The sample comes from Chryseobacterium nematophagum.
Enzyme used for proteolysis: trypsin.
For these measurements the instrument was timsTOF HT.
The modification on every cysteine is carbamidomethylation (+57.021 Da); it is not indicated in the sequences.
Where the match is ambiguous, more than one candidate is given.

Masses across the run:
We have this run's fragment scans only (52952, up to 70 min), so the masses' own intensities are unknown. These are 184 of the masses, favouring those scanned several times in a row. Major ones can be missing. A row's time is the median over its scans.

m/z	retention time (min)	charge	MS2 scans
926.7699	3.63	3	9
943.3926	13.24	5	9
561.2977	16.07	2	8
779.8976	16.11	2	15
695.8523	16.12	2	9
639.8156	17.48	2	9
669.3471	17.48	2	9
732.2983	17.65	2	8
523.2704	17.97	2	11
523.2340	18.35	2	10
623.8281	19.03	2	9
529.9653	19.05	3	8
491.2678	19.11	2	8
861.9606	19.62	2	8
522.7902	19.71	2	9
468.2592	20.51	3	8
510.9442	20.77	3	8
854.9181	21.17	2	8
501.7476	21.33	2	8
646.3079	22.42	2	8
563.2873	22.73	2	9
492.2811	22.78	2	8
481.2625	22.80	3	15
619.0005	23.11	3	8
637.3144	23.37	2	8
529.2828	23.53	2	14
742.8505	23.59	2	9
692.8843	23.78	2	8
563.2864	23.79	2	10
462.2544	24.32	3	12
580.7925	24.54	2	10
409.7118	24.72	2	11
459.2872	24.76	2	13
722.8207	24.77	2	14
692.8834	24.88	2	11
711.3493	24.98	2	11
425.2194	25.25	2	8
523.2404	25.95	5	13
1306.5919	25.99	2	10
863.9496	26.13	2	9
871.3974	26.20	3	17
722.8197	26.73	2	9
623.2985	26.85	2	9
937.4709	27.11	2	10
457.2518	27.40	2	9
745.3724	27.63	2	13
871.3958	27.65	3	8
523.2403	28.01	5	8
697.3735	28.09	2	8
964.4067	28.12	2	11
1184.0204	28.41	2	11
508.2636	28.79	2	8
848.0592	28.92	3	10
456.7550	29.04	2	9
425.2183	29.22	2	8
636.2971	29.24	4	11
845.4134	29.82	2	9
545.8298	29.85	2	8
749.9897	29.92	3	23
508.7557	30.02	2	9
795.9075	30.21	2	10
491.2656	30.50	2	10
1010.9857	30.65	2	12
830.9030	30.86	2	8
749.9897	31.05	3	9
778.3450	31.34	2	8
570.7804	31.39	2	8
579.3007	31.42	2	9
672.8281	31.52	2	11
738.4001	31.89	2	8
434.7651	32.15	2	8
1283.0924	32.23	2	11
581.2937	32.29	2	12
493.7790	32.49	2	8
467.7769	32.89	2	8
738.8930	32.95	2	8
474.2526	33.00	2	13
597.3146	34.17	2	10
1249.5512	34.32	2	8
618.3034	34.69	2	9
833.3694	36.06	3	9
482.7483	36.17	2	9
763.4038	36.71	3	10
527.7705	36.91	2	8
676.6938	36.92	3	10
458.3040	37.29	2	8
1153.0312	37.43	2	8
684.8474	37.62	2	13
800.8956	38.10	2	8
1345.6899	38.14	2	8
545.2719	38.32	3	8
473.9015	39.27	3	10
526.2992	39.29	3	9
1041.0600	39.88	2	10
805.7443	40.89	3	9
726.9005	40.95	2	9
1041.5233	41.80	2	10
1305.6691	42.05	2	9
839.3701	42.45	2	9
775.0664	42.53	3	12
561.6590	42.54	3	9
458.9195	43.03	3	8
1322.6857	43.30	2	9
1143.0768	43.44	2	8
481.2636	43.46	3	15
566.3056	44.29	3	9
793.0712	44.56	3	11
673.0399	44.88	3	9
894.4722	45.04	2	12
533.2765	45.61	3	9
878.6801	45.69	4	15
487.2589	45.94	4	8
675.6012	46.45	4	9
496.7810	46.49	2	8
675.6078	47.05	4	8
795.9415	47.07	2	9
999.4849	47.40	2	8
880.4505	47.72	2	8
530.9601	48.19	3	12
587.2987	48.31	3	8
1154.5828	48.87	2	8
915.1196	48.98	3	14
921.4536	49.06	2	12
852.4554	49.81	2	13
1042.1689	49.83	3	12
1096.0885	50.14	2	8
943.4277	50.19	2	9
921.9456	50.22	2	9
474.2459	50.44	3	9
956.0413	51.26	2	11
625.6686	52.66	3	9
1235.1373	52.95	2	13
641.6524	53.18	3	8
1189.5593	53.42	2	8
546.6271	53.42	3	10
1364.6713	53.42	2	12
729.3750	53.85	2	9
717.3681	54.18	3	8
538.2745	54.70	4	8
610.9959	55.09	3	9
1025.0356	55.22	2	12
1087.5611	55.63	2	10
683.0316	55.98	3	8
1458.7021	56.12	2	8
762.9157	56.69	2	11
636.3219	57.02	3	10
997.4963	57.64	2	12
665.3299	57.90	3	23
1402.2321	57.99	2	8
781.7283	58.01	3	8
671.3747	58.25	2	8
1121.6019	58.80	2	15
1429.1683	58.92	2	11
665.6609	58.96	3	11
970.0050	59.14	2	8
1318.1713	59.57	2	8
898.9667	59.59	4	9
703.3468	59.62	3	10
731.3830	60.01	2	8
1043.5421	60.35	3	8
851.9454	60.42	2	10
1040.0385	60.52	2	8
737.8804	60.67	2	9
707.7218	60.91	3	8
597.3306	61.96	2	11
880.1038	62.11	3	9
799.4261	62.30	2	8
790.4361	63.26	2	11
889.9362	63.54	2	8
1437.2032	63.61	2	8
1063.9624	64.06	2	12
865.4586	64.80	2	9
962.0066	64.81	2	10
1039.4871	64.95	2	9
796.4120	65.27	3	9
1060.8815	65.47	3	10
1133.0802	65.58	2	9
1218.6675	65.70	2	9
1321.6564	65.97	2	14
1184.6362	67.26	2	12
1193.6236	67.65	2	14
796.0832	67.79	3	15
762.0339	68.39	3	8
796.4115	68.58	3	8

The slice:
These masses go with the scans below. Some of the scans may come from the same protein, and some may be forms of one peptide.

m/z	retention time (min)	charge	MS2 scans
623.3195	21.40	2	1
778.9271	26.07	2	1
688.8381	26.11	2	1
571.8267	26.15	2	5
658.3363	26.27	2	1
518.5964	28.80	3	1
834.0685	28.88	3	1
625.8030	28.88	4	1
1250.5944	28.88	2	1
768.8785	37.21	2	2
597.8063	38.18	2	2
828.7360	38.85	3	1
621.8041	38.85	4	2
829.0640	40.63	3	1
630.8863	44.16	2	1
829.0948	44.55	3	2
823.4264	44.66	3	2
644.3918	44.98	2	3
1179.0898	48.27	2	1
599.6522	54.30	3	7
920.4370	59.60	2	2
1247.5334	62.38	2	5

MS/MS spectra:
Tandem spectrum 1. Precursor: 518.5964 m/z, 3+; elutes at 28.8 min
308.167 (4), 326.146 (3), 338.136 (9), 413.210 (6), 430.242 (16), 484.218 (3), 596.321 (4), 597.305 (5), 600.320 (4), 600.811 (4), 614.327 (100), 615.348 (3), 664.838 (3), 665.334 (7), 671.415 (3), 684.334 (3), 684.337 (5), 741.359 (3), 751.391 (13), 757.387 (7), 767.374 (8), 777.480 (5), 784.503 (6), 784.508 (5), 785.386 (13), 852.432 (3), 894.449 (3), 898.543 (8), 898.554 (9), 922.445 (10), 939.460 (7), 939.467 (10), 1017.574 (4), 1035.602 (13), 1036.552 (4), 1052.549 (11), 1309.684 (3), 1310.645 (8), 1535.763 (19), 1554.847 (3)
Assigned peaks: 326.15 internal-STH, 338.14 b3-NH3, 413.21 y4-NH3, 430.24 y4, 484.22 b4-H2O, 596.32 y6-H2O, 597.31 b5-H2O, 600.32 y11++, 614.33 y6, 664.84 y12++, 684.33 b6-H2O, 751.39 y7, 785.39 b7-H2O, 852.43 y8, 922.45 b8-H2O, 939.47 y9, 1052.55 y10, 1310.65 y12-H2O
Putative peptide: QPEFLSTHPSPGTR, firm
Source protein: M48 family peptidase (D1632_01160, A0A3M7LD31)

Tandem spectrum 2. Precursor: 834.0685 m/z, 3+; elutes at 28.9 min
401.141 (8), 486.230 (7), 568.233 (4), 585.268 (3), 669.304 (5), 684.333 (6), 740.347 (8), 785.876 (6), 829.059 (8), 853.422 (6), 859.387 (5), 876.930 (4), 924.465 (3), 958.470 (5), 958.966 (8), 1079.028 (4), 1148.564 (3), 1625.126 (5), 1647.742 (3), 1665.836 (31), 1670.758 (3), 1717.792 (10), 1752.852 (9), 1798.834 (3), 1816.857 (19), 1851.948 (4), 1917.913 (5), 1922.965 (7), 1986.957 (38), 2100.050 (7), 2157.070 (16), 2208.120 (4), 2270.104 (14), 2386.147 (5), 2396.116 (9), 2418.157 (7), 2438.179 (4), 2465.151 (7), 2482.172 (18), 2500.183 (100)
Assigned peaks: 401.14 b4, 568.23 b6-NH3, 585.27 b6, 669.30 y6, 684.33 b7, 740.35 y7, 785.88 y15++, 853.42 y8, 859.39 y16++, 924.47 y9, 958.47 y18++, 958.97 y18++ isotope, 1079.03 y21++, 1148.56 y11, 1647.74 b16, 1717.79 y16, 1752.85 y17-CH4SO, 1798.83 y17-H2O, 1816.86 y17, 1922.97 y19-CH4SO, 1986.96 y19, 2100.05 y20, 2157.07 y21, 2386.15 y23, 2500.18 precursor
Putative peptide: NDNGLAVVM(ox)GHEVSHALAGHGNER, firm
Source protein: M48 family peptidase (D1632_01160, A0A3M7LD31)

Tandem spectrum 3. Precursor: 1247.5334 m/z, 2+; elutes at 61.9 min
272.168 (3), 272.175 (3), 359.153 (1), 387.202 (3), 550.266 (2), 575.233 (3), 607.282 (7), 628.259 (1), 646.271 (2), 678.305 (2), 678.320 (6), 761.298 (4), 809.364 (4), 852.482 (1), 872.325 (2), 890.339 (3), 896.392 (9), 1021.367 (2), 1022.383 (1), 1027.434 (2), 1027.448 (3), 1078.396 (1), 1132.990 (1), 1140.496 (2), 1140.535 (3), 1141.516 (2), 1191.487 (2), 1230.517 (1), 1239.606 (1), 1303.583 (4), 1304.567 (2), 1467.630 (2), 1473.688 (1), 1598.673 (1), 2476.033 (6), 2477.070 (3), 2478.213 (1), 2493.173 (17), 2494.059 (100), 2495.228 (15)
Assigned peaks: 272.17 y2, 359.15 b3, 387.20 y3, 550.27 y4, 575.23 b5, 607.28 y5, 628.26 b6-H2O, 646.27 b6, 678.32 y6, 761.30 b7, 809.36 y7, 872.33 b8-H2O, 890.34 b8, 896.39 y8, 1021.37 b9, 1027.43 y9, 1078.40 b10, 1132.99 y20++, 1140.54 y10, 1191.49 b11, 1303.58 y11, 1467.63 b13, 1473.69 y13, 1598.67 b14, 2494.06 precursor
Putative peptide: TQESEADEMGLYLMSMAGYDPR, firm
Source protein: M48 family peptidase (D1632_01160, A0A3M7LD31)

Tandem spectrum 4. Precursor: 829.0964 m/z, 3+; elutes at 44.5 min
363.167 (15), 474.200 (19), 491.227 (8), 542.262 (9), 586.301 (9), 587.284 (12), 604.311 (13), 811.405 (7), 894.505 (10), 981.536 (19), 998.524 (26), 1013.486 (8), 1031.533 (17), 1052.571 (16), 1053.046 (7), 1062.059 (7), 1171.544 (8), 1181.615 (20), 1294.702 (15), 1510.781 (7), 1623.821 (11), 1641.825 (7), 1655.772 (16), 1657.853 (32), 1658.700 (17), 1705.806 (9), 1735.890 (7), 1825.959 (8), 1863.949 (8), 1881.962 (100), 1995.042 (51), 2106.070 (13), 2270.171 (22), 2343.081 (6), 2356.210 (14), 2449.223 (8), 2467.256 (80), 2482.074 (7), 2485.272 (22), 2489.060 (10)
Assigned peaks: 363.17 b3, 474.20 b4-NH3, 491.23 b4, 586.30 b5-H2O, 587.28 b5-NH3, 604.31 b5, 894.51 y7, 981.54 y8, 1052.57 y9, 1053.05 y19-H2O++, 1062.06 y19++, 1181.62 y10, 1294.70 y11, 1510.78 y13, 1863.95 y17-H2O, 1881.96 y17, 1995.04 y18, 2106.07 y19-NH3, 2270.17 y20, 2485.27 precursor
Putative peptide: QSFQIGSLNSEIEASSLQQYKK, good
Source protein: M48 family peptidase (D1632_01160, A0A3M7LD31)

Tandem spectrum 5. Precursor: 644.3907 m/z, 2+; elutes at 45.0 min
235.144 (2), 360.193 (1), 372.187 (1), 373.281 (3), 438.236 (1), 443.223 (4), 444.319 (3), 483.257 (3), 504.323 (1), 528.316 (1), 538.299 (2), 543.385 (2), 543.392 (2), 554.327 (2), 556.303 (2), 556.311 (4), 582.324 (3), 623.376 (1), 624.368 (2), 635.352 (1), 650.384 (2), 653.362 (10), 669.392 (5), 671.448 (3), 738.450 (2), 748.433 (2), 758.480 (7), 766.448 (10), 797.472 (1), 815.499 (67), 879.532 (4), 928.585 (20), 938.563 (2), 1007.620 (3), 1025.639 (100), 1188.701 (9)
Assigned peaks: 235.14 a2, 360.19 b3, 372.19 internal-GSQV, 373.28 y3, 444.32 y4, 483.26 internal-PIGSQ, 543.39 y5, 582.32 internal-PIGSQV, 671.45 y6, 758.48 y7, 815.50 y8, 928.59 y9, 1007.62 y10-H2O, 1025.64 y10, 1188.70 y11
Putative peptide: VYPIGSQVALLK, firm
Source protein: M48 family peptidase (D1632_01160, A0A3M7LD31)

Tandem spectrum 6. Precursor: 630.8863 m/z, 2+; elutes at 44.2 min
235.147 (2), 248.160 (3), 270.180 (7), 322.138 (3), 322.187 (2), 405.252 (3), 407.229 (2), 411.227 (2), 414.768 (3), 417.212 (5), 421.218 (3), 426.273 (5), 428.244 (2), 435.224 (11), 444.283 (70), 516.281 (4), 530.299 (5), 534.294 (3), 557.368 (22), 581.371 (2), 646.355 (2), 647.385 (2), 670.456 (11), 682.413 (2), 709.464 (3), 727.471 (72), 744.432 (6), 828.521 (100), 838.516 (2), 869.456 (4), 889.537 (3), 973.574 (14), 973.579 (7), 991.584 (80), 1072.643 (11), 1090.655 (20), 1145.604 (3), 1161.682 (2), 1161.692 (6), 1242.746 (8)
Assigned peaks: 248.16 y2, 270.18 b3, 322.14 internal-YTG, 414.77 y8++, 426.27 y4-H2O, 435.22 internal-AVYT, 444.28 y4, 516.28 b5-H2O, 534.29 b5, 557.37 y5, 670.46 y6, 709.46 y7-H2O, 727.47 y7, 828.52 y8, 973.57 y9-H2O, 991.58 y9, 1072.64 y10-H2O, 1090.66 y10, 1161.69 y11
Putative peptide: VAVYTGILPVTK, firm
Source protein: M48 family peptidase (D1632_01160, A0A3M7LD31)

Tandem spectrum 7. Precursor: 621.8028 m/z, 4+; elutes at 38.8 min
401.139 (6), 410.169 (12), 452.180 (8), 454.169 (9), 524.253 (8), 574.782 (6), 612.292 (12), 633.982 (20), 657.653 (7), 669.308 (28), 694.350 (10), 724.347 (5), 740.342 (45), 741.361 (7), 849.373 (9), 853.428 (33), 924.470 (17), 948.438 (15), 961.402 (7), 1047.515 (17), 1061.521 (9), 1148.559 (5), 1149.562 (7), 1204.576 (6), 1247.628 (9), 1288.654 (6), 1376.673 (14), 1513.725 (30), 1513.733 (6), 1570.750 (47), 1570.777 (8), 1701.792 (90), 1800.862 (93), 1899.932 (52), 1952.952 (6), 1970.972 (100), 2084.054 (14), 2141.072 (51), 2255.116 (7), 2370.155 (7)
Compared with scan 2, the neutral mass is about 16.00 Da lighter. Recurring here: that scan's b4, y6, y7, y8, y9 and y11. Shifted by that mass: that scan's y16 to 1701.79, y17 to 1800.86, y19 to 1970.97, y20 to 2084.05, y21 to 2141.07.
Assigned peaks: 401.14 b4, 524.25 y15+++, 574.78 y11++, 612.29 y5, 633.98 y18+++, 657.65 y19+++, 669.31 y6, 740.34 y7, 853.43 y8, 924.47 y9, 1061.52 y10, 1148.56 y11, 1149.56 y11 isotope, 1247.63 y12, 1376.67 y13, 1513.73 y14, 1570.75 y15, 1701.79 y16, 1800.86 y17, 1899.93 y18, 1952.95 y19-H2O, 1970.97 y19, 2084.05 y20, 2141.07 y21, 2255.12 y22, 2370.16 y23
Putative peptide: NDNGLAVVMGHEVSHALAGHGNER, firm
Source protein: M48 family peptidase (D1632_01160, A0A3M7LD31)

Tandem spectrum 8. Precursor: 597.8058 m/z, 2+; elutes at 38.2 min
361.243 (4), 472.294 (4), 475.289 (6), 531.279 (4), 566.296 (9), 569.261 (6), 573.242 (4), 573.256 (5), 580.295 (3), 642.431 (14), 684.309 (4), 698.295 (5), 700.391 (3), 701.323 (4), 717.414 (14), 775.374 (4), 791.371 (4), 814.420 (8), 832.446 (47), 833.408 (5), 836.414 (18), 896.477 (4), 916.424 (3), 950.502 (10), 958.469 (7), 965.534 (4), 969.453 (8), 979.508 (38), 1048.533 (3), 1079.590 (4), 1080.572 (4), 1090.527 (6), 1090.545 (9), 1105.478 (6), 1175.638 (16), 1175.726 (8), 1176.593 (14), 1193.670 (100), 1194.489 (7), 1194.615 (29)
Assigned peaks: 361.24 y3, 475.29 y4, 700.39 y6-NH3, 717.41 y6, 814.42 y7-H2O, 832.45 y7, 979.51 y8, 1080.57 y9
Putative peptide: NTFDELNTLK, firm
Source protein: Pyridoxal phosphate homeostasis protein (D1632_10105, A0A3M7LAZ3)

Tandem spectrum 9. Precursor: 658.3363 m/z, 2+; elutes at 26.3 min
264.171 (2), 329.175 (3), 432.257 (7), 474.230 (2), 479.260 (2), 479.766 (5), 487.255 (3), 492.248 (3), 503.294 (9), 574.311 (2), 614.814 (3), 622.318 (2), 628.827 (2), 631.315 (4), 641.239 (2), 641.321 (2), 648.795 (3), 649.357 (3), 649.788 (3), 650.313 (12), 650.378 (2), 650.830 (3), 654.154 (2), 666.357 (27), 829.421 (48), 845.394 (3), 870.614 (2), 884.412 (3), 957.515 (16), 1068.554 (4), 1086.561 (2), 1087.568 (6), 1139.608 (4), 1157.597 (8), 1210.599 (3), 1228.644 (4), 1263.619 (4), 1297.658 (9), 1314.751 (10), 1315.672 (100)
Assigned peaks: 432.26 y4, 479.26 y8++, 487.26 b5, 492.25 internal-AEKY, 503.29 y5, 614.81 y11++, 622.32 a6, 650.31 b6, 666.36 y6, 829.42 y7, 884.41 b8, 957.52 y8, 1068.55 y9-H2O, 1086.56 y9, 1157.60 y10, 1228.64 y11, 1315.67 precursor
Putative peptide: SAAEKYYASIGR, firm
Source protein: M48 family peptidase (D1632_01160, A0A3M7LD31)

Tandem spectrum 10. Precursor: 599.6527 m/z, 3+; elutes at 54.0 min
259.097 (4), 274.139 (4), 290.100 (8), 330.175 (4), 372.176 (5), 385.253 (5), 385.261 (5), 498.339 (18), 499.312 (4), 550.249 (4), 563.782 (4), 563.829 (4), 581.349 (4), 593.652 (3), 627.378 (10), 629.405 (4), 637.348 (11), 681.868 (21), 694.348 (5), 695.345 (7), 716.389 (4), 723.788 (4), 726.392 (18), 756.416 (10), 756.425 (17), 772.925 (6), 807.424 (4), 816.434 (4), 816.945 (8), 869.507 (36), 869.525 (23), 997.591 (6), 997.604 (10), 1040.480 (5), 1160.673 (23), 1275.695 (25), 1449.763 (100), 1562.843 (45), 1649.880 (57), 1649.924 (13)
Assigned peaks: -
Putative peptide: unassigned

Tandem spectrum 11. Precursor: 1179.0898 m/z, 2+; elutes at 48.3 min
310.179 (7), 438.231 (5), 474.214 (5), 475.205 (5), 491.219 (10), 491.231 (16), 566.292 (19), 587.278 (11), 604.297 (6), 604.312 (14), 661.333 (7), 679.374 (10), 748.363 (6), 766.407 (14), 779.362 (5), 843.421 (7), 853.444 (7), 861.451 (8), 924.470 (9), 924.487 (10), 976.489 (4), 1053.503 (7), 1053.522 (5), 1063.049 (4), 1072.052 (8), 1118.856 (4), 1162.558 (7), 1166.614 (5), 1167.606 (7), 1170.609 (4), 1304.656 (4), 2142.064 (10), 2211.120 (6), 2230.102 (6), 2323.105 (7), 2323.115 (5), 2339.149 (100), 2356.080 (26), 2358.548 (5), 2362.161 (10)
Relative to scan 4, this peptide measures about 128.10 Da lighter. The peaks in common include that scan's b4 and b5. Moved by the same mass: scan 4's y7 to 766.41 (y6 here), y8 to 853.44 (y7 here), y9 to 924.47 (y8 here), y10 to 1053.52 (y9 here), y11 to 1166.61 (y10 here).
Assigned peaks: 310.18 y2, 438.23 y3, 491.23 b4, 566.29 y4, 587.28 b5-NH3, 604.31 b5, 661.33 b6, 679.37 y5, 748.36 b7, 766.41 y6, 843.42 b8-H2O, 853.44 y7, 861.45 b8, 924.47 y8, 1053.52 y9, 1166.61 y10, 1304.66 b12, 2142.06 y19, 2211.12 y20-H2O
Putative peptide: QSFQIGSLNSEIEASSLQQYK, firm
Source protein: M48 family peptidase (D1632_01160, A0A3M7LD31)

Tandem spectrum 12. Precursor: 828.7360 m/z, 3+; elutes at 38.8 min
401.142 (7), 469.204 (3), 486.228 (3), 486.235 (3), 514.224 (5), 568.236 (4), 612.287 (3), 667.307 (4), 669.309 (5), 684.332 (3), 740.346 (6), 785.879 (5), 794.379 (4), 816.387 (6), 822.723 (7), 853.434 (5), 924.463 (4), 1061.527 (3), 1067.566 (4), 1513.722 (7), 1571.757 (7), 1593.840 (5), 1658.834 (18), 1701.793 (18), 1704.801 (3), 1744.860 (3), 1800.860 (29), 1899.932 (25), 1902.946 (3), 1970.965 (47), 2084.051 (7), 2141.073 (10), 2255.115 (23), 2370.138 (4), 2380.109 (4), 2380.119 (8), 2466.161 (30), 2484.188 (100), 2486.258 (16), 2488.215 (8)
Same neutral mass as scan 7, at another charge and at about the same time. Shared peaks include scan 7's y16, y17, y18, y19, y20, y21, y22 and y23.
Assigned peaks: 401.14 b4, 486.24 a5, 514.22 b5, 568.24 b6-NH3, 612.29 y5, 667.31 b7-NH3, 669.31 y6, 684.33 b7, 740.35 y7, 785.88 y15++, 816.39 b16++, 822.72 precursor-H2O+++, 853.43 y8, 924.46 y9, 1061.53 y10, 1513.72 y14, 1701.79 y16, 1744.86 b17, 1800.86 y17, 1899.93 y18, 1970.97 y19, 2084.05 y20, 2141.07 y21, 2255.12 y22, 2370.14 y23, 2484.19 precursor
Putative peptide: NDNGLAVVMGHEVSHALAGHGNER, firm
Source protein: M48 family peptidase (D1632_01160, A0A3M7LD31)

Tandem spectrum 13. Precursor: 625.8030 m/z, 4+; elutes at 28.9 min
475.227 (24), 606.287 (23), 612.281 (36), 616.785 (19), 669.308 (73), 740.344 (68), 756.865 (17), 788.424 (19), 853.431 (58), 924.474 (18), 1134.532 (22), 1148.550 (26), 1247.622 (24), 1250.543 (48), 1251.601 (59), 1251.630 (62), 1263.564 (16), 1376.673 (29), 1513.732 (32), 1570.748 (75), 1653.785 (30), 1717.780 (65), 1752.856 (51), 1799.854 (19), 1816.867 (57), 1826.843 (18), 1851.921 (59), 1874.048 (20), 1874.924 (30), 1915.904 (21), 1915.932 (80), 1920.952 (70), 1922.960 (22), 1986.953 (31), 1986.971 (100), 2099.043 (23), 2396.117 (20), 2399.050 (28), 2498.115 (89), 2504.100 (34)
Same neutral mass as scan 2, in a different charge state and at about the same time. The peaks in common include scan 2's y6, y7, y8, y9, y11, y16, y17 and y19.
Assigned peaks: 475.23 y4, 606.29 y17+++, 612.28 y5, 669.31 y6, 740.34 y7, 853.43 y8, 924.47 y9, 1148.55 y11, 1247.62 y12, 1376.67 y13, 1513.73 y14, 1570.75 y15, 1653.79 y16-CH4SO, 1717.78 y16, 1752.86 y17-CH4SO, 1799.85 y17-NH3, 1816.87 y17, 1851.92 y18-CH4SO, 1915.93 y18, 1922.96 y19-CH4SO, 1986.95 y19
Putative peptide: NDNGLAVVM(ox)GHEVSHALAGHGNER, firm
Source protein: M48 family peptidase (D1632_01160, A0A3M7LD31)

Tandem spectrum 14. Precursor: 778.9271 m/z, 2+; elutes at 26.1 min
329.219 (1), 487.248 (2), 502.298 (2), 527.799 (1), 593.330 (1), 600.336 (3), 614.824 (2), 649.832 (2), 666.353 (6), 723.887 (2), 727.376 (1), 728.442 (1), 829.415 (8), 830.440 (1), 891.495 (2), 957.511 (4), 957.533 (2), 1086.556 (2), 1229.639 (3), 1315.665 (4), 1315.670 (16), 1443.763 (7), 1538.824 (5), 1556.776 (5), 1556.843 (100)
Compared with scan 9, this peptide measures about 241.18 Da heavier. Shared peaks include scan 9's y6, y7, y8, y9 and y11++. Moved by the same mass: that scan's b5 to 728.44 (b7 here), b6 to 891.50 (b8 here).
Assigned peaks: 329.22 b3, 600.34 b6, 614.82 y11++, 649.83 y12-NH3++, 666.35 y6, 728.44 b7, 829.42 y7, 891.50 b8, 957.51 y8, 1086.56 y9, 1315.67 y12, 1443.76 y13, 1556.84 precursor
Putative peptide: IKSAAEKYYASIGR, firm
Source protein: M48 family peptidase (D1632_01160, A0A3M7LD31)

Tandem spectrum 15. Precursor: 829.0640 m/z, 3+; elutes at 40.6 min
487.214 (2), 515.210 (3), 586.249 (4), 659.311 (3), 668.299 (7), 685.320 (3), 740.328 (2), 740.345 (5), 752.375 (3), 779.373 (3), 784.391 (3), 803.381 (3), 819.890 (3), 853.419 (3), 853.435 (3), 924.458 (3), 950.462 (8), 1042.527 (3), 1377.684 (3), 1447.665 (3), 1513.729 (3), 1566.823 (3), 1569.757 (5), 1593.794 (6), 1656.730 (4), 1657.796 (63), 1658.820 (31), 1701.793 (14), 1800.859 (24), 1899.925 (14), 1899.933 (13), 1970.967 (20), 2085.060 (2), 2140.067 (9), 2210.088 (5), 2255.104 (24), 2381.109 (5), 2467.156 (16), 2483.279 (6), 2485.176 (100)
Compared with scan 12, the neutral mass is about 0.98 Da heavier. The peaks in common include scan 12's y7, y8, y9, y14, y16, y17, y18 and y19. Moved by the same mass: that scan's b5 to 515.21, b7 to 685.32.
Assigned peaks: 487.21 a5, 515.21 b5, 586.25 b6, 685.32 b7, 740.35 y7, 784.39 b8, 853.44 y8, 924.46 y9, 950.46 y18++, 1042.53 y20++, 1513.73 y14, 1701.79 y16, 1800.86 y17, 1899.93 y18, 1970.97 y19, 2485.18 precursor
Putative peptide: NDN(deam)GLAVVMGHEVSHALAGHGNER, fair / N(deam)DNGLAVVMGHEVSHALAGHGNER, speculative
These differ only in where the modification sits.
Source protein: M48 family peptidase (D1632_01160, A0A3M7LD31)

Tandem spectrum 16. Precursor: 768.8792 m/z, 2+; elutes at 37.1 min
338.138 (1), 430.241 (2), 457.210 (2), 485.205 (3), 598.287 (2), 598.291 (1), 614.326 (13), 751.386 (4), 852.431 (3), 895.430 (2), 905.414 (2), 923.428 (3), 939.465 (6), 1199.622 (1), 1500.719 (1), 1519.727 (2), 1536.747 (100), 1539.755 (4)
Compared with scan 1, the neutral mass is about 17.02 Da lighter. The peaks in common include that scan's y4, y6, y7, y8 and y9.
Assigned peaks: 338.14 b3, 430.24 y4, 457.21 a4, 485.21 b4, 598.29 b5, 614.33 y6, 751.39 y7, 852.43 y8, 895.43 a8, 905.41 b8-H2O, 923.43 b8, 939.47 y9, 1199.62 y11, 1536.75 precursor
Putative peptide: (pyro)-QPEFLSTHPSPGTR, firm
Source protein: M48 family peptidase (D1632_01160, A0A3M7LD31)

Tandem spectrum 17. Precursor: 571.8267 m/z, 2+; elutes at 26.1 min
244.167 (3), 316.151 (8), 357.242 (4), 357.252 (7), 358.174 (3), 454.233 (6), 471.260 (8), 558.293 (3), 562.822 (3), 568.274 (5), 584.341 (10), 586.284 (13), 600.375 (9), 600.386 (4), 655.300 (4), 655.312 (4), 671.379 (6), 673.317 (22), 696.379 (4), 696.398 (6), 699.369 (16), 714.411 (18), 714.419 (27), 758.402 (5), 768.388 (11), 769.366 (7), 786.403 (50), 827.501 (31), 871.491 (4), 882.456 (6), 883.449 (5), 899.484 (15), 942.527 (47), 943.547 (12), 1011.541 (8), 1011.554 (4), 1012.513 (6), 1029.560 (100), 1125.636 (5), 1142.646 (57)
Assigned peaks: 244.17 y2, 316.15 b3, 357.25 y3, 358.17 internal-NKD, 471.26 internal-DINK, 562.82 precursor-H2O++, 600.38 y5, 671.38 b6, 696.40 y6-H2O, 714.41 y6, 758.40 a7, 768.39 b7-H2O, 769.37 b7-NH3, 786.40 b7, 827.50 y7, 871.49 a8, 882.46 b8-NH3, 899.48 b8, 942.53 y8, 1011.54 y9-H2O, 1029.56 y9, 1142.65 precursor
Putative peptide: ISDINKDLPK, firm
Source protein: M48 family peptidase (D1632_01160, A0A3M7LD31)

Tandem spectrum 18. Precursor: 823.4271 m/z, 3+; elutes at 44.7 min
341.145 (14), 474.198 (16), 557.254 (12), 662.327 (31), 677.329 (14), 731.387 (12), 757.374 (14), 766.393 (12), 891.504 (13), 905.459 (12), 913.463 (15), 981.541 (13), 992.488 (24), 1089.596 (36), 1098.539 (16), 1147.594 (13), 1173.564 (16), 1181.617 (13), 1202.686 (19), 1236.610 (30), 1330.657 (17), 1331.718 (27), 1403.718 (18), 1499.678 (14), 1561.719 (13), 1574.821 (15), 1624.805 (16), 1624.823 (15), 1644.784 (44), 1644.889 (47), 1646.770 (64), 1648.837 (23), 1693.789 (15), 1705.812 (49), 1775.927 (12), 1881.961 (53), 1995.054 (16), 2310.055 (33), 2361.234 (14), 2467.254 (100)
Relative to scan 4, this peptide measures about 17.01 Da lighter. Recurring here: scan 4's y8, y10, y17 and y18.
Assigned peaks: 474.20 b4, 981.54 y8, 1181.62 y10, 1624.82 y14, 1881.96 y17, 1995.05 y18
Putative peptide: (pyro)-QSFQIGSLNSEIEASSLQQYKK, tentative
Source protein: M48 family peptidase (D1632_01160, A0A3M7LD31), if the peptide is right

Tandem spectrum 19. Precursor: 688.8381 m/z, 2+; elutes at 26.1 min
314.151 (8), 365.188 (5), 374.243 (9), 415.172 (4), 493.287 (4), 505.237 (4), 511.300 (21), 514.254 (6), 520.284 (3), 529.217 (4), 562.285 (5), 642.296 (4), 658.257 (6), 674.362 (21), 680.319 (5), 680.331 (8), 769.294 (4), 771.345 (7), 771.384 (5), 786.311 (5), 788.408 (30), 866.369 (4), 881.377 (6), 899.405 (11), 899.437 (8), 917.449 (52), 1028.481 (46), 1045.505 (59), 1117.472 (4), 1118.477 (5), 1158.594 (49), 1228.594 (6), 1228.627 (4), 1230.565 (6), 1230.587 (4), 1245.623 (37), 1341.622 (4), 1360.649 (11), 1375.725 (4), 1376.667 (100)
Assigned peaks: 314.15 b3-H2O, 374.24 y3, 415.17 internal-NYH, 493.29 y4-H2O, 511.30 y4, 514.25 y8-H2O++, 529.22 internal-NYHN, 674.36 y5, 680.32 precursor-NH3++, 771.38 y6-NH3, 788.41 y6, 866.37 b7, 899.44 y7-H2O, 917.45 y7, 1028.48 y8-NH3, 1045.51 y8, 1117.47 b9, 1118.48 b9 isotope, 1158.59 y9, 1228.59 y10-NH3, 1230.57 b10, 1245.62 y10, 1376.67 precursor
Putative peptide: MSIQENYHNIK, firm
Source protein: Pyridoxal phosphate homeostasis protein (D1632_10105, A0A3M7LAZ3)

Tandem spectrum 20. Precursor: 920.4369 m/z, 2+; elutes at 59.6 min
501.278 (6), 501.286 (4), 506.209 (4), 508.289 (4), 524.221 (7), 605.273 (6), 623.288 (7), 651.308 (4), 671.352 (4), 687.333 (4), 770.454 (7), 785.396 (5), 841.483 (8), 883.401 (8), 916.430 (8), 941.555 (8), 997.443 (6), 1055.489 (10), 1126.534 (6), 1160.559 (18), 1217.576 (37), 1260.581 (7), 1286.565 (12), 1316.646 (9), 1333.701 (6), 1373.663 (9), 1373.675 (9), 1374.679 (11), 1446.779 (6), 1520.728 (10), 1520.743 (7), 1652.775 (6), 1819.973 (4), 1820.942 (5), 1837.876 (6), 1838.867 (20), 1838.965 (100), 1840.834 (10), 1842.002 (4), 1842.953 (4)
Assigned peaks: 506.21 b5-H2O, 508.29 y4, 524.22 b5, 605.27 b6-H2O, 623.29 b6, 671.35 y5, 687.33 y12++, 785.40 y6, 916.43 y7, 1160.56 y9, 1217.58 y10, 1316.65 y11, 1373.66 y12, 1520.74 y13
Putative peptide: STMFGVGPFMNYYIGR, firm
Source protein: Outer membrane protein beta-barrel domain-containing protein (D1632_02335, A0A3M7LGX3)

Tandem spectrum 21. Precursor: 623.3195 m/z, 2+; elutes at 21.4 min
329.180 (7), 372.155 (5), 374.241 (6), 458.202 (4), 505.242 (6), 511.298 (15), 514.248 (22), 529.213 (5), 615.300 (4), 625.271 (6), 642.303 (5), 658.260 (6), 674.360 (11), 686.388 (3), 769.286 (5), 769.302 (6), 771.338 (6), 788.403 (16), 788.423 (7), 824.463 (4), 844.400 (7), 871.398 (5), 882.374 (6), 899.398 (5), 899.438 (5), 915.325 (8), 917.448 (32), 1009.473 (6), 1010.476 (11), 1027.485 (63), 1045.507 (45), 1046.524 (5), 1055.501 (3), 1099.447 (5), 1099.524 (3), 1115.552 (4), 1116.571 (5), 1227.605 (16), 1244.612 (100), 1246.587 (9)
Compared with scan 19, the neutral mass is about 131.04 Da lighter. Recurring here: scan 19's y3, y4, y5, y6, y7 and y8. Moved by the same mass: scan 19's b10 to 1099.52 (b9 here).
Assigned peaks: 329.18 b3, 374.24 y3, 511.30 y4, 514.25 y8-H2O++, 529.21 internal-NYHN, 674.36 y5, 788.40 y6, 899.44 y7-H2O, 917.45 y7, 1027.49 y8-H2O, 1045.51 y8, 1099.52 b9
Putative peptide: SIQENYHNIK, firm
Source protein: Pyridoxal phosphate homeostasis protein (D1632_10105, A0A3M7LAZ3)

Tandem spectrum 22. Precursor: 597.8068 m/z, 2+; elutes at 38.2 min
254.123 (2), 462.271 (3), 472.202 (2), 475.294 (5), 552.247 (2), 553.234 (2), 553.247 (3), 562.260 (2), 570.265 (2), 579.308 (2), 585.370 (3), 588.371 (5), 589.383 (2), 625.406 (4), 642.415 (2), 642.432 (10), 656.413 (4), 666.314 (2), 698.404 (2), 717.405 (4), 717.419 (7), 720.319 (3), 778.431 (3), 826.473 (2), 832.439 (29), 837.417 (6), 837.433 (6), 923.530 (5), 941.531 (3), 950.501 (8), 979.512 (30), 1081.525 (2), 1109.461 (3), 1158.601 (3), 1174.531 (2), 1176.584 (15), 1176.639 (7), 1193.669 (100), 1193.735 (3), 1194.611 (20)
The same precursor as scan 8 and at about the same time. The peaks in common include that scan's y4, y6, y7 and y8.
Assigned peaks: 472.20 internal-DELN, 475.29 y4, 588.37 y5, 717.42 y6, 720.32 b6, 832.44 y7, 979.51 y8
Putative peptide: NTFDELNTLK, firm
Source protein: Pyridoxal phosphate homeostasis protein (D1632_10105, A0A3M7LAZ3)

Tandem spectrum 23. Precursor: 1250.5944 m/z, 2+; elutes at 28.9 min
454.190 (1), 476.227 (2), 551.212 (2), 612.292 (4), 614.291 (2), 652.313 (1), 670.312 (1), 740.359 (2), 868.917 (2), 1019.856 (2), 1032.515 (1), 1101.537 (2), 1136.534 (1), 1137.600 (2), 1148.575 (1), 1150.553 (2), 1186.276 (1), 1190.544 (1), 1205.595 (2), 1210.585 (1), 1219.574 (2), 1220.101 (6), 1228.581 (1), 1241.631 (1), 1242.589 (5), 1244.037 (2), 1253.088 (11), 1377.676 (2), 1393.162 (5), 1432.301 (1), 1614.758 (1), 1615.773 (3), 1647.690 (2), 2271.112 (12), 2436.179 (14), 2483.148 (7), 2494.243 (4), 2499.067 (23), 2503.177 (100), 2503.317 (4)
Compared with scan 7, this peptide measures about 15.99 Da heavier. The peaks in common include scan 7's y5 and y11. Shifted by that mass: that scan's y22 to 2271.11.
Assigned peaks: 612.29 y5, 1148.58 y11, 2271.11 y22
Putative peptide: NDNGLAVVM(ox)GHEVSHALAGHGNER, tentative
Source protein: M48 family peptidase (D1632_01160, A0A3M7LD31), if the peptide is right

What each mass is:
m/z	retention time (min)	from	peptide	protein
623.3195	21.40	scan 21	SIQENYHNIK	Pyridoxal phosphate homeostasis protein (A0A3M7LAZ3)
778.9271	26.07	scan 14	IKSAAEKYYASIGR	M48 family peptidase (A0A3M7LD31)
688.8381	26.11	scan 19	MSIQENYHNIK	Pyridoxal phosphate homeostasis protein (A0A3M7LAZ3)
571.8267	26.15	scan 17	ISDINKDLPK	M48 family peptidase (A0A3M7LD31)
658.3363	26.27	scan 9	SAAEKYYASIGR	M48 family peptidase (A0A3M7LD31)
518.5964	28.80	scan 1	QPEFLSTHPSPGTR	M48 family peptidase (A0A3M7LD31)
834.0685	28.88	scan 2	NDNGLAVVM(ox)GHEVSHALAGHGNER	M48 family peptidase (A0A3M7LD31)
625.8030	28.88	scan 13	NDNGLAVVM(ox)GHEVSHALAGHGNER	M48 family peptidase (A0A3M7LD31)
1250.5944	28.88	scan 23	NDNGLAVVM(ox)GHEVSHALAGHGNER (uncertain)	M48 family peptidase (A0A3M7LD31), if the peptide is right
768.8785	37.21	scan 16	(pyro)-QPEFLSTHPSPGTR	M48 family peptidase (A0A3M7LD31)
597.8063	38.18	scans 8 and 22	NTFDELNTLK	Pyridoxal phosphate homeostasis protein (A0A3M7LAZ3)
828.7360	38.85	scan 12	NDNGLAVVMGHEVSHALAGHGNER	M48 family peptidase (A0A3M7LD31)
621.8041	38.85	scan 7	NDNGLAVVMGHEVSHALAGHGNER	M48 family peptidase (A0A3M7LD31)
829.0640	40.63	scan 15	NDN(deam)GLAVVMGHEVSHALAGHGNER (site uncertain)	M48 family peptidase (A0A3M7LD31)
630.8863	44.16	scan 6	VAVYTGILPVTK	M48 family peptidase (A0A3M7LD31)
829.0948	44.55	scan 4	QSFQIGSLNSEIEASSLQQYKK	M48 family peptidase (A0A3M7LD31)
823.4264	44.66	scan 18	(pyro)-QSFQIGSLNSEIEASSLQQYKK (uncertain)	M48 family peptidase (A0A3M7LD31), if the peptide is right
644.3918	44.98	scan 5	VYPIGSQVALLK	M48 family peptidase (A0A3M7LD31)
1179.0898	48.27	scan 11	QSFQIGSLNSEIEASSLQQYK	M48 family peptidase (A0A3M7LD31)
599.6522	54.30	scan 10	no label	-
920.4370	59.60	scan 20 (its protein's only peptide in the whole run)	STMFGVGPFMNYYIGR	Outer membrane protein beta-barrel domain-containing protein (A0A3M7LGX3) (rests on one peptide)
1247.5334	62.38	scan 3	TQESEADEMGLYLMSMAGYDPR	M48 family peptidase (A0A3M7LD31)

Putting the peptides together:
- Scans 1, 2, 3, 4, 5, 6, 7, 9, 11, 12, 13, 14, 15, 16 and 17: 10 peptides of M48 family peptidase (D1632_01160, A0A3M7LD31). These scans cover residues 28-49, 72-85, 114-149, 179-190, 194-215 and 233-256 of its 268 residues. Scans 18 and 23 may belong here too.
- Scans 8, 19, 21 and 22: 3 peptides of Pyridoxal phosphate homeostasis protein (D1632_10105, A0A3M7LAZ3). These scans cover residues 1-11 and 172-181 of its 219 residues.